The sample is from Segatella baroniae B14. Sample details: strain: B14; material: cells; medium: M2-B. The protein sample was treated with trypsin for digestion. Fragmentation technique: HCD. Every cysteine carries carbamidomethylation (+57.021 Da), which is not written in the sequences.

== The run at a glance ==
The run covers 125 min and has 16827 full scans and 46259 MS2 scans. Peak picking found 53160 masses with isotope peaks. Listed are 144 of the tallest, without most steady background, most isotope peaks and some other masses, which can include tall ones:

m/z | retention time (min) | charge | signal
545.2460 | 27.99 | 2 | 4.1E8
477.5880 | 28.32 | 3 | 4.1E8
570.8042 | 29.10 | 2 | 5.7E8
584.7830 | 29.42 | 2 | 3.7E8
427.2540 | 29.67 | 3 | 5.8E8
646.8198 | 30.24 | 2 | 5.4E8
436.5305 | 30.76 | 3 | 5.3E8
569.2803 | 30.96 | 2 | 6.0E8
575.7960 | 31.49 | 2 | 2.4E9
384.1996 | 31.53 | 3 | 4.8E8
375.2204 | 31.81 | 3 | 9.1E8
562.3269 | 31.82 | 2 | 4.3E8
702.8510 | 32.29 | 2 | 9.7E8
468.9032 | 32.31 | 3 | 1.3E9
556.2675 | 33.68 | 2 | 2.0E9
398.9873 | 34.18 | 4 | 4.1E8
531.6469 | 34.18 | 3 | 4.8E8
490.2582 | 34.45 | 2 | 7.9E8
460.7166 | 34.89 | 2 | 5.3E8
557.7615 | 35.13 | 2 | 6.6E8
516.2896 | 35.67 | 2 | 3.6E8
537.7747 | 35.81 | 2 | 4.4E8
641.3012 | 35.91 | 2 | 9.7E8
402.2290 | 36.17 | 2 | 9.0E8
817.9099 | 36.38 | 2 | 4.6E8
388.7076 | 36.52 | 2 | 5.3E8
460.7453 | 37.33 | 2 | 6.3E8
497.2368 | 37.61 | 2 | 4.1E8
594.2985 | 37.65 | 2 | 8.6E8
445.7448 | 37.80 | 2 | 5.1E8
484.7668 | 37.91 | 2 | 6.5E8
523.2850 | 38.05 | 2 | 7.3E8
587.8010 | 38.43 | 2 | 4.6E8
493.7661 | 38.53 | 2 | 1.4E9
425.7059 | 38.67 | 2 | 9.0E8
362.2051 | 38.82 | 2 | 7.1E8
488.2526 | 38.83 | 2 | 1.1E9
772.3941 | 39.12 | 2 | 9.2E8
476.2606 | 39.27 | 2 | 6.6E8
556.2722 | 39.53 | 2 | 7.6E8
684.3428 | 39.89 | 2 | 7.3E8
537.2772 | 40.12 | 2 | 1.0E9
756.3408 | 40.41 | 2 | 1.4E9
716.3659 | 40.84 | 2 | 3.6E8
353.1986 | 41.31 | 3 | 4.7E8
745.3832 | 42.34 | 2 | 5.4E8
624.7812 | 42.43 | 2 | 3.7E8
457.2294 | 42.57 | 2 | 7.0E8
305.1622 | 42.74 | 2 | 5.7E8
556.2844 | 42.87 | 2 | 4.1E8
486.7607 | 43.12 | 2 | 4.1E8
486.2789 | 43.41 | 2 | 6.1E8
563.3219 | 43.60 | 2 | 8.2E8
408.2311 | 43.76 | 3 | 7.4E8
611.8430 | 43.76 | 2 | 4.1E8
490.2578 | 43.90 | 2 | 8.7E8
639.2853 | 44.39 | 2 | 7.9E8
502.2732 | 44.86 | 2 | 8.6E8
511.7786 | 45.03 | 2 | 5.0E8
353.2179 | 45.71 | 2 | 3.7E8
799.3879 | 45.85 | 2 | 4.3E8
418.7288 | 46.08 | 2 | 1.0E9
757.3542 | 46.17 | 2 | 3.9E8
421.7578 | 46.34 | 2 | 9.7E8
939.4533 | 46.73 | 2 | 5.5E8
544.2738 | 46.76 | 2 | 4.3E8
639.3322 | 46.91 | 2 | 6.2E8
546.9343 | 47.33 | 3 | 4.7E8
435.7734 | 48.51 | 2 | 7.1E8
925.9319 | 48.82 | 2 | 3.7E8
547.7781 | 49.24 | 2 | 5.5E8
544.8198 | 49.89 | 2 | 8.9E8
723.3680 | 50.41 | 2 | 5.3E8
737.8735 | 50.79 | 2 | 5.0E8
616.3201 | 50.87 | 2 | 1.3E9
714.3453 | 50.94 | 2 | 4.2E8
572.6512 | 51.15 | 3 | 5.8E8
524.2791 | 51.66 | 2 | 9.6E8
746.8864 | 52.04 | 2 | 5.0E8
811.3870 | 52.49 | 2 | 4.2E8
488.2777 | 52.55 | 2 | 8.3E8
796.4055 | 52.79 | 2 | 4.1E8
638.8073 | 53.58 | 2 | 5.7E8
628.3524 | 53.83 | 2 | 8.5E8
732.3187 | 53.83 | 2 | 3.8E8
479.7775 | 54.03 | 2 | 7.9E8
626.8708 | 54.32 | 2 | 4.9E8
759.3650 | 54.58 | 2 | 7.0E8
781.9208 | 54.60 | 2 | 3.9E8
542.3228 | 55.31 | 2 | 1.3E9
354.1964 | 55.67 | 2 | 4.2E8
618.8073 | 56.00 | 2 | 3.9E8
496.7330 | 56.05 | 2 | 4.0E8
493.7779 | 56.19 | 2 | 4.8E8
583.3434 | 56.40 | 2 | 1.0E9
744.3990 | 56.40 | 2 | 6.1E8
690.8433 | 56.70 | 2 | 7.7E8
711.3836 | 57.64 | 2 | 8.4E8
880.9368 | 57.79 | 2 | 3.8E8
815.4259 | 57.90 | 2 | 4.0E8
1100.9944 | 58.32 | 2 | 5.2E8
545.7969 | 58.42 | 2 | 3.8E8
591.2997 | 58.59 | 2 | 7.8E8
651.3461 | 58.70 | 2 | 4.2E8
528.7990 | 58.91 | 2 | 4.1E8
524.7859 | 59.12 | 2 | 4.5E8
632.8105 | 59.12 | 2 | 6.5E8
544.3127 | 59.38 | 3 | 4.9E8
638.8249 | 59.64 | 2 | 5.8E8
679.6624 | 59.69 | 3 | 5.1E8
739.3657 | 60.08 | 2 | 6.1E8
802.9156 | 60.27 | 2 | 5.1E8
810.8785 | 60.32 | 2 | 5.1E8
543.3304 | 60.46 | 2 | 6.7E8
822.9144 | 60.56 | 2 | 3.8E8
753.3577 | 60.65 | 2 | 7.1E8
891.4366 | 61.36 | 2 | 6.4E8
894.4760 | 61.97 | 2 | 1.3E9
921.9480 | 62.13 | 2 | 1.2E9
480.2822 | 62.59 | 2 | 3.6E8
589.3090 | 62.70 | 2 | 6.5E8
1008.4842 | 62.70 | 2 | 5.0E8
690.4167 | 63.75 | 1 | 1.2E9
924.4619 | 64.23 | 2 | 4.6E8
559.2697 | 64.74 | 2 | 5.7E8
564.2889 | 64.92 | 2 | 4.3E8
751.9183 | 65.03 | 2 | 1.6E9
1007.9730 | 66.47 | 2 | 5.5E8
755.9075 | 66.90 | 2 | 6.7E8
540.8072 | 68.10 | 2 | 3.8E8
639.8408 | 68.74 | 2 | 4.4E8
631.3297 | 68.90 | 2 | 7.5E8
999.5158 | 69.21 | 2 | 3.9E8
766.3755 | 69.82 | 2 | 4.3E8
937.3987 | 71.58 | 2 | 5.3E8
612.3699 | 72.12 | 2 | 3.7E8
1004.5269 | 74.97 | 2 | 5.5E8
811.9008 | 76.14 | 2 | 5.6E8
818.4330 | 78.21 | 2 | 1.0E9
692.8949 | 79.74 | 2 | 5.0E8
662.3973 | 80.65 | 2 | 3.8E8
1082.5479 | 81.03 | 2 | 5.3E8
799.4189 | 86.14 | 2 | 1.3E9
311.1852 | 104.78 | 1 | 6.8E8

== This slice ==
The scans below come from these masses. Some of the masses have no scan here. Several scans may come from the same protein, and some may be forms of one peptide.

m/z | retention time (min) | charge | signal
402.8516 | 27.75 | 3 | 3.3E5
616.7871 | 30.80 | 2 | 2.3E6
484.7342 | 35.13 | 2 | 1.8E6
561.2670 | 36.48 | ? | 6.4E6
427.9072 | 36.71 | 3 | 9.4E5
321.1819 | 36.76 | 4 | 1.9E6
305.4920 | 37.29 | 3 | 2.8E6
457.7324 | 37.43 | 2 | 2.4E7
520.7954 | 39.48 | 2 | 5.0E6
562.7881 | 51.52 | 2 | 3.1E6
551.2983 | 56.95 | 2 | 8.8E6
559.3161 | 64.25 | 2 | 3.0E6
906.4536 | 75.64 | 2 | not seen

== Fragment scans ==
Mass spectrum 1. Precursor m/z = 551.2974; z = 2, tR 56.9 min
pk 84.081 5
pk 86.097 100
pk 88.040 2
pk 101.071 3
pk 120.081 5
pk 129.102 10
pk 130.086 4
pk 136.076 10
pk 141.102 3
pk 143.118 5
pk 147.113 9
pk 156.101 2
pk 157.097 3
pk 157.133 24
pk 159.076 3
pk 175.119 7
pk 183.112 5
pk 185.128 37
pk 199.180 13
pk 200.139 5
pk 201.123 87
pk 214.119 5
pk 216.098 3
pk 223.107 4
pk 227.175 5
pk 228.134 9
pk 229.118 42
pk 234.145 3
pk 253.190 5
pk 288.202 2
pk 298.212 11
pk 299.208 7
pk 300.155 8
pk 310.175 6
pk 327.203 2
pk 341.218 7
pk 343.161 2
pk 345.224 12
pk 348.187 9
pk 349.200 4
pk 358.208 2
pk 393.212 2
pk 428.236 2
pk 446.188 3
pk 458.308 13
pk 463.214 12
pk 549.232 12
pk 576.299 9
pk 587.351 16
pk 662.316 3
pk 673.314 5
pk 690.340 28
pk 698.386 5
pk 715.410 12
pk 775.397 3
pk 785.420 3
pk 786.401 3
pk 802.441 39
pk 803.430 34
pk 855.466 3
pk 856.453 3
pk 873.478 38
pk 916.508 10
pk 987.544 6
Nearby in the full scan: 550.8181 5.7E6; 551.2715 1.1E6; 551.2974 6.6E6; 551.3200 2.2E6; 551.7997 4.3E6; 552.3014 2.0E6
Interpreted peaks: y1 +R (175.119), y2 +L (288.202), y3 +G (345.224), y4 +L (458.308), y5 +E (587.351), y6 +Q (715.410), y6++ (358.208), y7 +S (802.441), y8 +A (873.478), b2 +DL (229.118), b3 +A (300.155), y6-NH3 (698.386), y6-H2O++ (349.200), y7-NH3 (785.420), y7-NH3++ (393.212), y8-H2O (855.466), y8-NH3 (856.453), y8-H2O++ (428.236), a1 (88.040), a2 (201.123), internal AS (159.076), internal SQ (216.098), immonium L/I (86.097), immonium Q (101.071)
Suggested sequence: DLASQELGLR (high)
From: Formate-dependent phosphoribosylglycinamide formyltransferase (purT, D8DVK9, Segatella baroniae)
Likely also present: IAIINIDNSK (2+), giving y1 (147.113), b2 (185.128), y2 (234.145), b3 (298.212), y3 (348.187), y4 (463.214), y5 (576.299), y6 (690.340), y7 (803.430), y8 (916.508), y9 (987.544)

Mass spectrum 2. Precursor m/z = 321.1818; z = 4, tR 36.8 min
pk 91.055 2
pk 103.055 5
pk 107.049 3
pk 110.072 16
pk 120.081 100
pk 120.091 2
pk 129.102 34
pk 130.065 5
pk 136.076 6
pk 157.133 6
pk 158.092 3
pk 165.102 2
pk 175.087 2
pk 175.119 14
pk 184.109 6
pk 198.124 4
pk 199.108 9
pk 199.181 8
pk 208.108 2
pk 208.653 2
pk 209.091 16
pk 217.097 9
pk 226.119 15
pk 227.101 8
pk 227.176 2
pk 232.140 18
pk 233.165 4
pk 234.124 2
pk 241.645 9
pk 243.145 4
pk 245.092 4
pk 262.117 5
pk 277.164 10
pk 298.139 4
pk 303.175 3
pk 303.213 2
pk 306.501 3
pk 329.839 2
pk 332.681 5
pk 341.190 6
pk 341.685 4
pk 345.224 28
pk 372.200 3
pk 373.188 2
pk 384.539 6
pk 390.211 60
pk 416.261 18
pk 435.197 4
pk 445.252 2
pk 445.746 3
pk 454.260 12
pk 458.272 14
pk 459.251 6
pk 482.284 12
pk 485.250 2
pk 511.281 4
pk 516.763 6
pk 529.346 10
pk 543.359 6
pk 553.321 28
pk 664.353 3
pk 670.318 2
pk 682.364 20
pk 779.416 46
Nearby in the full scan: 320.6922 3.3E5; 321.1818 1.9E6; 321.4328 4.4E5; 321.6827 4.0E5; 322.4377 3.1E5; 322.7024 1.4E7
Interpreted peaks: y1 +R (175.119), y2 +G (232.140), y3 +I (345.224), y4 +H (482.284), y4++ (241.645), y5 +A (553.321), y5++ (277.164), y6 +E (682.364), y6++ (341.685), y7 +P (779.416), y7++ (390.211), y8++ +K (454.260), y8+++ (303.175), y9++ +N (511.281), y9+++ (341.190), y1-NH3 (158.092), y6-H2O (664.353), y6-H2O++ (332.681), y8-H2O++ (445.252), y8-NH3++ (445.746), a2 (233.165), internal PE-CO (199.108), internal PE-H2O (209.091), internal PE (227.101), internal FN-CO (234.124), internal NK (243.145), internal FN (262.117), internal PEA (298.139), internal PEAH (435.197), immonium H (110.072), immonium F (120.081)
Suggested sequence: IFNKPEAHIGR (high)
From: Formate-dependent phosphoribosylglycinamide formyltransferase (purT, D8DVK9, Segatella baroniae)

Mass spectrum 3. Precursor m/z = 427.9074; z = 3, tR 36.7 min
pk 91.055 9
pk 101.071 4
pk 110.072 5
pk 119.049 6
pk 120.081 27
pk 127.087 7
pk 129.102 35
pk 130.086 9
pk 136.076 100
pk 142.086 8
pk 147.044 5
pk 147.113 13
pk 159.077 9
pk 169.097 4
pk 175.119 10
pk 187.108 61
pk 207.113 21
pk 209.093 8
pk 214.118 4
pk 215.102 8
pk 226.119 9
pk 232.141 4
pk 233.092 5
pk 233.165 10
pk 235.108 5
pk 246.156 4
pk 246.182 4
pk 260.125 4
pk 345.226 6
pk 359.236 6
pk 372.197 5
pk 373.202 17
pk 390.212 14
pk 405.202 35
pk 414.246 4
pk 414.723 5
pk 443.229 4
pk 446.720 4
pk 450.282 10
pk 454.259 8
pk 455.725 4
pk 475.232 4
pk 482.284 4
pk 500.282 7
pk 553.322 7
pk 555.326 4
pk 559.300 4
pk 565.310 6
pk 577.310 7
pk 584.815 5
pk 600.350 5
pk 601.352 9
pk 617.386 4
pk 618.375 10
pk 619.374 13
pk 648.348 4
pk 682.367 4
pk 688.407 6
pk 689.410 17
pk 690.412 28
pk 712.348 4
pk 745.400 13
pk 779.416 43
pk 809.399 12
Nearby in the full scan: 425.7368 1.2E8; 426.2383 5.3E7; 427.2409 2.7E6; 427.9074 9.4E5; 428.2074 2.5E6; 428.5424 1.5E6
Same neutral mass as scan 2, in a different charge state and at about the same time. Shared peaks include that scan's y2, y3, y4, y5, y6, y7, y7++ and y8++.
Interpreted peaks: y1 +R (175.119), y2 +G (232.141), y3 +I (345.226), y4 +H (482.284), y5 +A (553.322), y6 +E (682.367), y7 +P (779.416), y7++ (390.212), y8++ +K (454.259), y10++ +FN (584.815), b5 (600.350), a2 (233.165), immonium H (110.072), immonium F (120.081)
Suggested sequence: IFNKPEAHIGR (high)
From: Formate-dependent phosphoribosylglycinamide formyltransferase (purT, D8DVK9, Segatella baroniae)
Likely also present: DVTGTPM[Oxidation]DFRK (3+), giving y1 (147.113), b2 (215.102), y3 (450.282), y4 (565.310), y5 (712.348), y6 (809.399)

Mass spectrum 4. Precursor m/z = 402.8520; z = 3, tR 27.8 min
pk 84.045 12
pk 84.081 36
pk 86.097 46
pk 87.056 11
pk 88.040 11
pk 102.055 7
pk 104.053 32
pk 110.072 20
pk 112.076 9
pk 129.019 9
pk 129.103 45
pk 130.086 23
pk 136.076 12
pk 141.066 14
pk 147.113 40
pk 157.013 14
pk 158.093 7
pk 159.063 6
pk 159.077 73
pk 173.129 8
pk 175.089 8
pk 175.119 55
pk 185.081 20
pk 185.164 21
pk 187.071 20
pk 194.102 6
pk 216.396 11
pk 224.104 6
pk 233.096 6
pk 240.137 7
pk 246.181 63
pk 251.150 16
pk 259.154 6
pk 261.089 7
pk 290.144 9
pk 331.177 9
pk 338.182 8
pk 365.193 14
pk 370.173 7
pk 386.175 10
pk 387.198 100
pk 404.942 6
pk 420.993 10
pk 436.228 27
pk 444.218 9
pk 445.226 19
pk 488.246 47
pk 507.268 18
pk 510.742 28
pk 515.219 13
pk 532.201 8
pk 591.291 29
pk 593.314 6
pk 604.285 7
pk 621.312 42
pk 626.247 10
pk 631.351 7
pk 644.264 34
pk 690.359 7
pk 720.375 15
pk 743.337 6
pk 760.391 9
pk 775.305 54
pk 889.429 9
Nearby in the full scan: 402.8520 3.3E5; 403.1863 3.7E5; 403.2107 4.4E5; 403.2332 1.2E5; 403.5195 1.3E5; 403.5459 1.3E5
Interpreted peaks: y1 +K (147.113), y2 +V (246.181), y6 (631.351), y7 +E (760.391), y8 +E (889.429), y8++ (445.226), y9++ +M (510.742), b2 +DA (187.071), y1-H2O (129.103), y1-NH3 (130.086), a1 (88.040), a2 (159.077), internal GRGD (386.175), immonium E-H2O (84.045), immonium K-NH3 (84.081), immonium E (102.055), immonium M (104.053)
Suggested sequence: DAMEEGRGDVK (fairly high)
From: Formate-dependent phosphoribosylglycinamide formyltransferase (purT, D8DVK9, Segatella baroniae)
Likely also present: LHNAANVTPDR (3+), giving y1 (175.119), b2 (251.150), y2 (290.144), b3 (365.193), y3 (387.198), b4 (436.228), y4 (488.246), b5 (507.268), b6 (621.312), b7 (720.375)

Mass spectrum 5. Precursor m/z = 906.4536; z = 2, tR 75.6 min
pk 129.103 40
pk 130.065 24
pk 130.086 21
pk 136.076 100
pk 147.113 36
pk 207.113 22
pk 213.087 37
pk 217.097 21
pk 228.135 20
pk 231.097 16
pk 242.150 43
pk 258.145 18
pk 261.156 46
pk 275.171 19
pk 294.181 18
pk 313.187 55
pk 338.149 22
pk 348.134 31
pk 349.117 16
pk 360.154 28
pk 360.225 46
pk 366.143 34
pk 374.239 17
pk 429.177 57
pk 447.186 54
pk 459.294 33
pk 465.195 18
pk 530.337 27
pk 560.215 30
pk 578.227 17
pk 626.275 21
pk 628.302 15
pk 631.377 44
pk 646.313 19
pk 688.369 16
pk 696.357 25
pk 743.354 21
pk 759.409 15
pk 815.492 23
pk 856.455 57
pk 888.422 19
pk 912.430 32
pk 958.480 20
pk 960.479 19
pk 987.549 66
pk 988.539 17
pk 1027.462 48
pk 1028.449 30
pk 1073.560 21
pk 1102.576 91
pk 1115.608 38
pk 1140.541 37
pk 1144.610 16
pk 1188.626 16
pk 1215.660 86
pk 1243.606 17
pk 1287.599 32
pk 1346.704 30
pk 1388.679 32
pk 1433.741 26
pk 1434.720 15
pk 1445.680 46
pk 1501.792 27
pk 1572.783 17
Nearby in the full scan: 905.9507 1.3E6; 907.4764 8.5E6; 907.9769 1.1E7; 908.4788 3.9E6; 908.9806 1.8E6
Interpreted peaks: y1 +K (147.113), y2 +N (261.156), y3 +V (360.225), y4 +V (459.294), y5 +A (530.337), y6 +T (631.377), y8 +AL (815.492), y10 +GD (987.549), y11 +D (1102.576), y12 +L (1215.660), y13 +M (1346.704), y14 +S (1433.741), b2 +ET (231.097), b4 +FS (465.195), y1-H2O (129.103), y1-NH3 (130.086), b2-H2O (213.087), b3-H2O (360.154), b4-H2O (447.186), b5-H2O (578.227), internal VVN (313.187)
Suggested sequence: ETFSMLDGDALTAVVNK selected as M+1 (high)
From: Formate-dependent phosphoribosylglycinamide formyltransferase (purT, D8DVK9, Segatella baroniae)

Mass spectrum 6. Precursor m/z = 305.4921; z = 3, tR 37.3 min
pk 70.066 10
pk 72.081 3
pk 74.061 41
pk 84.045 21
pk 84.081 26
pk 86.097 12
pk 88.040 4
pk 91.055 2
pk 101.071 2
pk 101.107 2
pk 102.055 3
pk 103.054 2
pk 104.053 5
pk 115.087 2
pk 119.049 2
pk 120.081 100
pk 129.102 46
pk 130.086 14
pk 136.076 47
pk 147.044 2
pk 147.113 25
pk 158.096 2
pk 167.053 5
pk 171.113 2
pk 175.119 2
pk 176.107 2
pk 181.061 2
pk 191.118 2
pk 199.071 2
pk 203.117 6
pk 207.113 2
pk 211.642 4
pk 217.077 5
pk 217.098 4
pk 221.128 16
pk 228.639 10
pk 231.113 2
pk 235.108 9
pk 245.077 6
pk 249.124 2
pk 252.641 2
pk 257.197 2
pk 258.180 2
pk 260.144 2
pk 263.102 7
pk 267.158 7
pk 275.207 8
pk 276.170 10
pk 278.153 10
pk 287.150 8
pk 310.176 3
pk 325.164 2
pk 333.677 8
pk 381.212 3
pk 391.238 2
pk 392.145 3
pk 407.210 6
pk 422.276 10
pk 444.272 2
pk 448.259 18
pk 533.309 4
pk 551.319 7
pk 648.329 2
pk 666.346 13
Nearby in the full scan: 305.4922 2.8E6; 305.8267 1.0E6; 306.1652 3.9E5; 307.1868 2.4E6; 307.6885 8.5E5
Interpreted peaks: y1 +K (147.113), y1++ (74.061), y2 +K (275.207), y3 +F (422.276), y3++ (211.642), y4 +E (551.319), y5 +D (666.346), y5++ (333.677), y6++ +F (407.210), b2 +TF (249.124), y1-H2O (129.102), y1-NH3 (130.086), y2-H2O (257.197), y2-NH3 (258.180), y4-H2O (533.309), y4-H2O++ (267.158), y5-H2O (648.329), y5-NH3++ (325.164), b2-H2O (231.113), a2 (221.128), internal FD-CO (235.108), internal DE (245.077), internal FD (263.102), internal FK (276.170), internal FDE (392.145), immonium E-H2O (84.045), immonium K-NH3 (84.081), immonium D (88.040), immonium K (101.107), immonium E (102.055), immonium F (120.081)
Suggested sequence: TFDEFKK (high)
From: Formate-dependent phosphoribosylglycinamide formyltransferase (purT, D8DVK9, Segatella baroniae)

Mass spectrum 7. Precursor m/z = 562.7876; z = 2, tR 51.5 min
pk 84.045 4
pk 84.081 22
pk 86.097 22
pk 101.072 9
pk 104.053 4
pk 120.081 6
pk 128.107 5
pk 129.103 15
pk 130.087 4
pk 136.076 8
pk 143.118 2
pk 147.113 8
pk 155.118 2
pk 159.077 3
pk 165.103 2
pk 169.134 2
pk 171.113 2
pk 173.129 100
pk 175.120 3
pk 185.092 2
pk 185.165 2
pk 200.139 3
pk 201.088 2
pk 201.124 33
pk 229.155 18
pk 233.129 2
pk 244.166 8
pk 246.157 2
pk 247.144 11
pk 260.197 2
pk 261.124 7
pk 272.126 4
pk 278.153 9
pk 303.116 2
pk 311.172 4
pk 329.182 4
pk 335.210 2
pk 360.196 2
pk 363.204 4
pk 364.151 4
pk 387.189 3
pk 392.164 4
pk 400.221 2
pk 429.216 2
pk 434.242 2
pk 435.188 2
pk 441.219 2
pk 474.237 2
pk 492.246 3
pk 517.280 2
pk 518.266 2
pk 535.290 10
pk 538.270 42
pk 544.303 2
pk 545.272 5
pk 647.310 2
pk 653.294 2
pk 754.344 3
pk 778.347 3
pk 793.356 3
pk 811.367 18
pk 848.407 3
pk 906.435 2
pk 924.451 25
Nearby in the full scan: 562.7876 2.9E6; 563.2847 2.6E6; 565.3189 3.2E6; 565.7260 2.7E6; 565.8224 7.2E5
Interpreted peaks: y1 +K (147.113), y2 +M (278.153), y3 +Y (441.219), y4 +P (538.270), y5 +D (653.294), y6 +T (754.344), y7 +G (811.367), y8 +L (924.451), b2 +TV (201.124), y1-H2O (129.103), y1-NH3 (130.087), y2-NH3 (261.124), y7-H2O (793.356), y8-H2O (906.435), a2 (173.129), internal LG-CO (143.118), internal GT (159.077), internal LG (171.113), internal LGTD (387.189), internal PYM (392.164), immonium K-NH3 (84.081), immonium L/I (86.097), immonium M (104.053), immonium Y (136.076)
Suggested sequence: TVLGTDPYMK (high)
From: Formate-dependent phosphoribosylglycinamide formyltransferase (purT, D8DVK9, Segatella baroniae)

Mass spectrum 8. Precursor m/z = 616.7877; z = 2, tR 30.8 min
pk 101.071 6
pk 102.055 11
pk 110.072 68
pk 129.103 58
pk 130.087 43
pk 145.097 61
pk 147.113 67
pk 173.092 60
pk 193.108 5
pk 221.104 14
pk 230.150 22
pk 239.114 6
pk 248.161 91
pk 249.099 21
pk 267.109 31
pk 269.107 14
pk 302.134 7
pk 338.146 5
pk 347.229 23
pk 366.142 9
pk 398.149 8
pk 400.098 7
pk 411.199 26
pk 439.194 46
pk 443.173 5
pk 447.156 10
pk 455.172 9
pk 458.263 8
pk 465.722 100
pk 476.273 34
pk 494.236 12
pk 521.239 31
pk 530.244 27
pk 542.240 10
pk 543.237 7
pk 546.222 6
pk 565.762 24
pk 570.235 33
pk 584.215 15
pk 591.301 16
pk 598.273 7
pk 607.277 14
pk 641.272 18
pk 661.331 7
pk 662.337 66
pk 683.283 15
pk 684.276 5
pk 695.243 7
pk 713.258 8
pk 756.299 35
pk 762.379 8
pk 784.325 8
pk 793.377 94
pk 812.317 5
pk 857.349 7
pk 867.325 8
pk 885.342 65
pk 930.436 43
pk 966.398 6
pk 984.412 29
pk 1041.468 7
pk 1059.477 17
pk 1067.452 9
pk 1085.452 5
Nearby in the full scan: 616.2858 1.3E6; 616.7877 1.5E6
Interpreted peaks: y1 +K (147.113), y2 +T (248.161), y3 +V (347.229), y4 +E (476.273), y5 +D (591.301), y6 +A (662.337), y7 +M (793.377), y8 +H (930.436), y8++ (465.722), y9 +E (1059.477), y9++ (530.244), y10++ +A (565.762), b2 +TA (173.092), b3 +E (302.134), b4 +H (439.194), b5 +M (570.235), b6 +A (641.272), b7 +D (756.299), b8 +E (885.342), b8++ (443.173), b9 +V (984.412), b10 +T (1085.452), b10++ (543.237), y1-H2O (129.103), y1-NH3 (130.087), y2-H2O (230.150), y4-H2O (458.263), y9-H2O (1041.468), y9-H2O++ (521.239), b8-H2O (867.325), b9-H2O (966.398), b10-H2O (1067.452), a2 (145.097), a4 (411.199), a5 (542.240), a8 (857.349), precursor-H2O++ (607.277), internal EH-CO (239.114), internal EH-H2O (249.099), internal EH (267.109), internal HM (269.107), internal AEH (338.146), internal EHM (398.149), internal MADE (447.156), internal HMAD (455.172), immonium E (102.055), immonium H (110.072)
Suggested sequence: TAEHMADEVTK selected as M+1 (high)
From: Formate-dependent phosphoribosylglycinamide formyltransferase (purT, D8DVK9, Segatella baroniae)

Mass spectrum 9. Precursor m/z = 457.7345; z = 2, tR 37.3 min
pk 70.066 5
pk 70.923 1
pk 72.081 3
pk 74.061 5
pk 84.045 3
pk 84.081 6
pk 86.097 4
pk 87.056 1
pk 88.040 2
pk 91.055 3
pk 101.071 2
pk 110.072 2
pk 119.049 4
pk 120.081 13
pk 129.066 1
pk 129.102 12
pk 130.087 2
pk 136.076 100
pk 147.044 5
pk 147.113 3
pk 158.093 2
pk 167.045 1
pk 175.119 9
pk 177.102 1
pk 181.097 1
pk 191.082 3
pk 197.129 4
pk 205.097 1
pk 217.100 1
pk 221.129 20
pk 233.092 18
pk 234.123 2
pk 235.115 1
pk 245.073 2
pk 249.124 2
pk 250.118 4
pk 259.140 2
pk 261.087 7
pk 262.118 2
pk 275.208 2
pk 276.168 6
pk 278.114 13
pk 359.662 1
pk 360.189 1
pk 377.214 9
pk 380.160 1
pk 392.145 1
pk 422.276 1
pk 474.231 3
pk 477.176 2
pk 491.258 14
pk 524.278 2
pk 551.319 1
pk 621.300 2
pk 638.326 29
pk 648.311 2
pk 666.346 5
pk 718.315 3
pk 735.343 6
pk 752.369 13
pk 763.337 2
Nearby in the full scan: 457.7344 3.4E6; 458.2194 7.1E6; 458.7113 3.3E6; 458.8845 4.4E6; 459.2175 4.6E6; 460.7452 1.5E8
Same neutral mass as scan 6, in a different charge state and at about the same time. Recurring here: scan 6's b2, y1, y2, y3, y4 and y5.
Interpreted peaks: y1 +K (147.113), y2 +K (275.208), y3 +F (422.276), y4 +E (551.319), y5 +D (666.346), b2 +TF (249.124), y1-H2O (129.102), y1-NH3 (130.087), a1 (74.061), a2 (221.129), immonium E-H2O (84.045), immonium K-NH3 (84.081), immonium D (88.040), immonium F (120.081)
Suggested sequence: TFDEFKK (high)
From: Formate-dependent phosphoribosylglycinamide formyltransferase (purT, D8DVK9, Segatella baroniae)
Likely also present: YNFNTTR (2+), giving y1 (175.119), y2 (276.168), b2 (278.114), y3 (377.214), y4 (491.258), y5 (638.326), y6 (752.369)

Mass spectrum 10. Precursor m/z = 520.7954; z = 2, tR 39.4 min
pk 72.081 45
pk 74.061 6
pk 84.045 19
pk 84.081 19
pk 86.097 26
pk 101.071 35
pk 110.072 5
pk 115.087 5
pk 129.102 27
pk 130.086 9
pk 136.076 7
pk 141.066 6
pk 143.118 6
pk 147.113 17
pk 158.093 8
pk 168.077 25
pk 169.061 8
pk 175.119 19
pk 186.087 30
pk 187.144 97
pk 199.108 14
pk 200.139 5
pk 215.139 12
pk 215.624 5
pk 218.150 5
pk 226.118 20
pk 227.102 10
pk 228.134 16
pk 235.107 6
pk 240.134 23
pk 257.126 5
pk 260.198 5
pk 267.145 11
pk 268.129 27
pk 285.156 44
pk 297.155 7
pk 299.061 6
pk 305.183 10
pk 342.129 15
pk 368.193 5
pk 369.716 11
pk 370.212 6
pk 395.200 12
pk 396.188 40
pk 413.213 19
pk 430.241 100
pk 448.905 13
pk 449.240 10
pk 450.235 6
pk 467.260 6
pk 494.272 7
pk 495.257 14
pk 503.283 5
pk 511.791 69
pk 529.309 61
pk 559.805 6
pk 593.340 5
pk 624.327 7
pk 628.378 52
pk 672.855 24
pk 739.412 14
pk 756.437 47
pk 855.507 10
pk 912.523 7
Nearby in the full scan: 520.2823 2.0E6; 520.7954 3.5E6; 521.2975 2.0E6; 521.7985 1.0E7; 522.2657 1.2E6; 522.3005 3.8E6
Interpreted peaks: y1 +R (175.119), y4 +PSA (430.241), y5 +V (529.309), y6 +V (628.378), y7 +Q (756.437), y8 +V (855.507), y9 +G (912.523), b2 +QG (186.087), b3 +V (285.156), b4 +Q (413.213), y7-NH3 (739.412), y7-H2O++ (369.716), y7-NH3++ (370.212), b2-H2O (168.077), b2-NH3 (169.061), b3-H2O (267.145), b3-NH3 (268.129), b4-H2O (395.200), b4-NH3 (396.188), b5-H2O (494.272), b5-NH3 (495.257), b6-H2O (593.340), a1 (101.071), a2 (158.093), precursor-H2O++ (511.791), internal VQ-CO (200.139), internal VQ (228.134), immonium V (72.081), immonium Q-NH3 (84.045)
Suggested sequence: QGVQVVPSAR (high)
From: Formate-dependent phosphoribosylglycinamide formyltransferase (purT, D8DVK9, Segatella baroniae)

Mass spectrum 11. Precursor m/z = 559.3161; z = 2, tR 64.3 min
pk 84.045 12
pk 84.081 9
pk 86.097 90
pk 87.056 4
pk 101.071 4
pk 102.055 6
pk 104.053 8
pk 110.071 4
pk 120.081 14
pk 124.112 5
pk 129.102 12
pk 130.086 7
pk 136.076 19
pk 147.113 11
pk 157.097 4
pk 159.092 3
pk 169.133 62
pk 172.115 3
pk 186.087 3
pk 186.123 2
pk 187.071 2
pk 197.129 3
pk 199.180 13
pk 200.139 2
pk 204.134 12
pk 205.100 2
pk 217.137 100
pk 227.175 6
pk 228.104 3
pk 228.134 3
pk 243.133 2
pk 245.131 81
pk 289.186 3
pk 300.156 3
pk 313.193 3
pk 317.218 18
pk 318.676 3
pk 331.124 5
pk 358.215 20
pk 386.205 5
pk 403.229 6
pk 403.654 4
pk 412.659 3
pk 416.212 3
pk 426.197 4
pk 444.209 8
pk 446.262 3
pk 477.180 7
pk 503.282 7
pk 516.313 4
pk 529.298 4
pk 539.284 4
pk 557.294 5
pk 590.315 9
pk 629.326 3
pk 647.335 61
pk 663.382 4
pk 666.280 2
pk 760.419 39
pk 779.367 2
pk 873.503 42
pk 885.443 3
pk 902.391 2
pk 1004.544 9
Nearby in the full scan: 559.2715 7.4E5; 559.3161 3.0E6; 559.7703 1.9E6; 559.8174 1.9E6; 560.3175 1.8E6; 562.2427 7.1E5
Interpreted peaks: y1 +K (147.113), y2 +G (204.134), y3 +L (317.218), y4 +E (446.262), y5 +G (503.282), y6 +S (590.315), y7 +G (647.335), y8 +L (760.419), y9 +L (873.503), y10 +M (1004.544), b2 +IM (245.131), b3 +L (358.215), y1-H2O (129.102), y1-NH3 (130.086), y2-H2O (186.123), y7-H2O (629.326), a2 (217.137), internal GE (187.071), internal LL-CO (199.180), internal LL (227.175), internal EL (243.133), internal GEL (300.156), internal GSGE (331.124), immonium E-H2O (84.045), immonium K-NH3 (84.081), immonium L/I (86.097), immonium E (102.055), immonium M (104.053)
Suggested sequence: IMLLGSGELGK (high)
From: Formate-dependent phosphoribosylglycinamide formyltransferase (purT, D8DVK9, Segatella baroniae)

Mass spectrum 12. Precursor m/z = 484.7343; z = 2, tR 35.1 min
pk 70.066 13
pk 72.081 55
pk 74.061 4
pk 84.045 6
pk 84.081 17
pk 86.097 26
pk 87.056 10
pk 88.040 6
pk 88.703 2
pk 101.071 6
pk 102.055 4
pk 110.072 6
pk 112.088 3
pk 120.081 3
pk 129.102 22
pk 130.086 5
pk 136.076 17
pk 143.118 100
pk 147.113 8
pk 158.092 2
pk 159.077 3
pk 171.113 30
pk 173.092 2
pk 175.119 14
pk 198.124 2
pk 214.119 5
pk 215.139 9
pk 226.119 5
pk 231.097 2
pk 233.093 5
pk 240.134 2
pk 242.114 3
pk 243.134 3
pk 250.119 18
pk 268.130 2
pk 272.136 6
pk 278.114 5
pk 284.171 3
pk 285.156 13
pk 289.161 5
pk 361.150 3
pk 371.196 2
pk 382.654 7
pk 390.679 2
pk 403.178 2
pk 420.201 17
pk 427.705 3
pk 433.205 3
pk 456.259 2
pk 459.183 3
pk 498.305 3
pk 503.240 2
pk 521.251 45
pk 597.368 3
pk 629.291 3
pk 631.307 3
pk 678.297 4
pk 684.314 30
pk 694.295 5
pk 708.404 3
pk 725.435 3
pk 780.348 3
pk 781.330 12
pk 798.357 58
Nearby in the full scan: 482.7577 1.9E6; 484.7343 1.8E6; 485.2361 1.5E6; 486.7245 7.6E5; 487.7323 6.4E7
Interpreted peaks: y1 +R (175.119), y2 +N (289.161), y3 +M (420.201), y4 +T (521.251), y5 +Y (684.314), y6 +N (798.357), b2 +AV (171.113), b3 +N (285.156), y1-NH3 (158.092), y2-NH3 (272.136), y3-NH3 (403.178), y4-H2O (503.240), y6-H2O (780.348), y6-NH3 (781.330), y6-H2O++ (390.679), b3-NH3 (268.130), a2 (143.118), internal VN (214.119), internal NY-CO (250.119), internal NY (278.114), immonium V (72.081), immonium T (74.061), immonium N (87.056), immonium R-NH3 (112.088), immonium Y (136.076)
Suggested sequence: AVNYTMNR (high)
From: Formate-dependent phosphoribosylglycinamide formyltransferase (purT, D8DVK9, Segatella baroniae)

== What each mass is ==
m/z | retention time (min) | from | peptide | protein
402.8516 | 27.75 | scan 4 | DAMEEGRGDVK | purT
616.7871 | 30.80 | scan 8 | TAEHMADEVTK selected as M+1 | purT
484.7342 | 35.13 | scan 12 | AVNYTMNR | purT
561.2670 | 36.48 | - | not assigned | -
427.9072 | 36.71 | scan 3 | IFNKPEAHIGR | purT
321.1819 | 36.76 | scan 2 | IFNKPEAHIGR | purT
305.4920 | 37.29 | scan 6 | TFDEFKK | purT
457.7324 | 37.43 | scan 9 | TFDEFKK | purT
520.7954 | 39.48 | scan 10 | QGVQVVPSAR | purT
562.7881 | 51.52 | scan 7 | TVLGTDPYMK | purT
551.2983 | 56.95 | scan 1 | DLASQELGLR | purT
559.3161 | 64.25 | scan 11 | IMLLGSGELGK | purT
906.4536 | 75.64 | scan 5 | ETFSMLDGDALTAVVNK selected as M+1 | purT

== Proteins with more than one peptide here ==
- Scans 1, 2, 3, 4, 5, 6, 7, 8, 9, 10, 11 and 12: 10 peptides of Formate-dependent phosphoribosylglycinamide formyltransferase (purT, D8DVK9, Segatella baroniae). These scans cover residues 4-14, 46-62, 86-103, 108-117, 126-132, 169-179, 236-246, 345-355 and 383-392 of its 393 residues.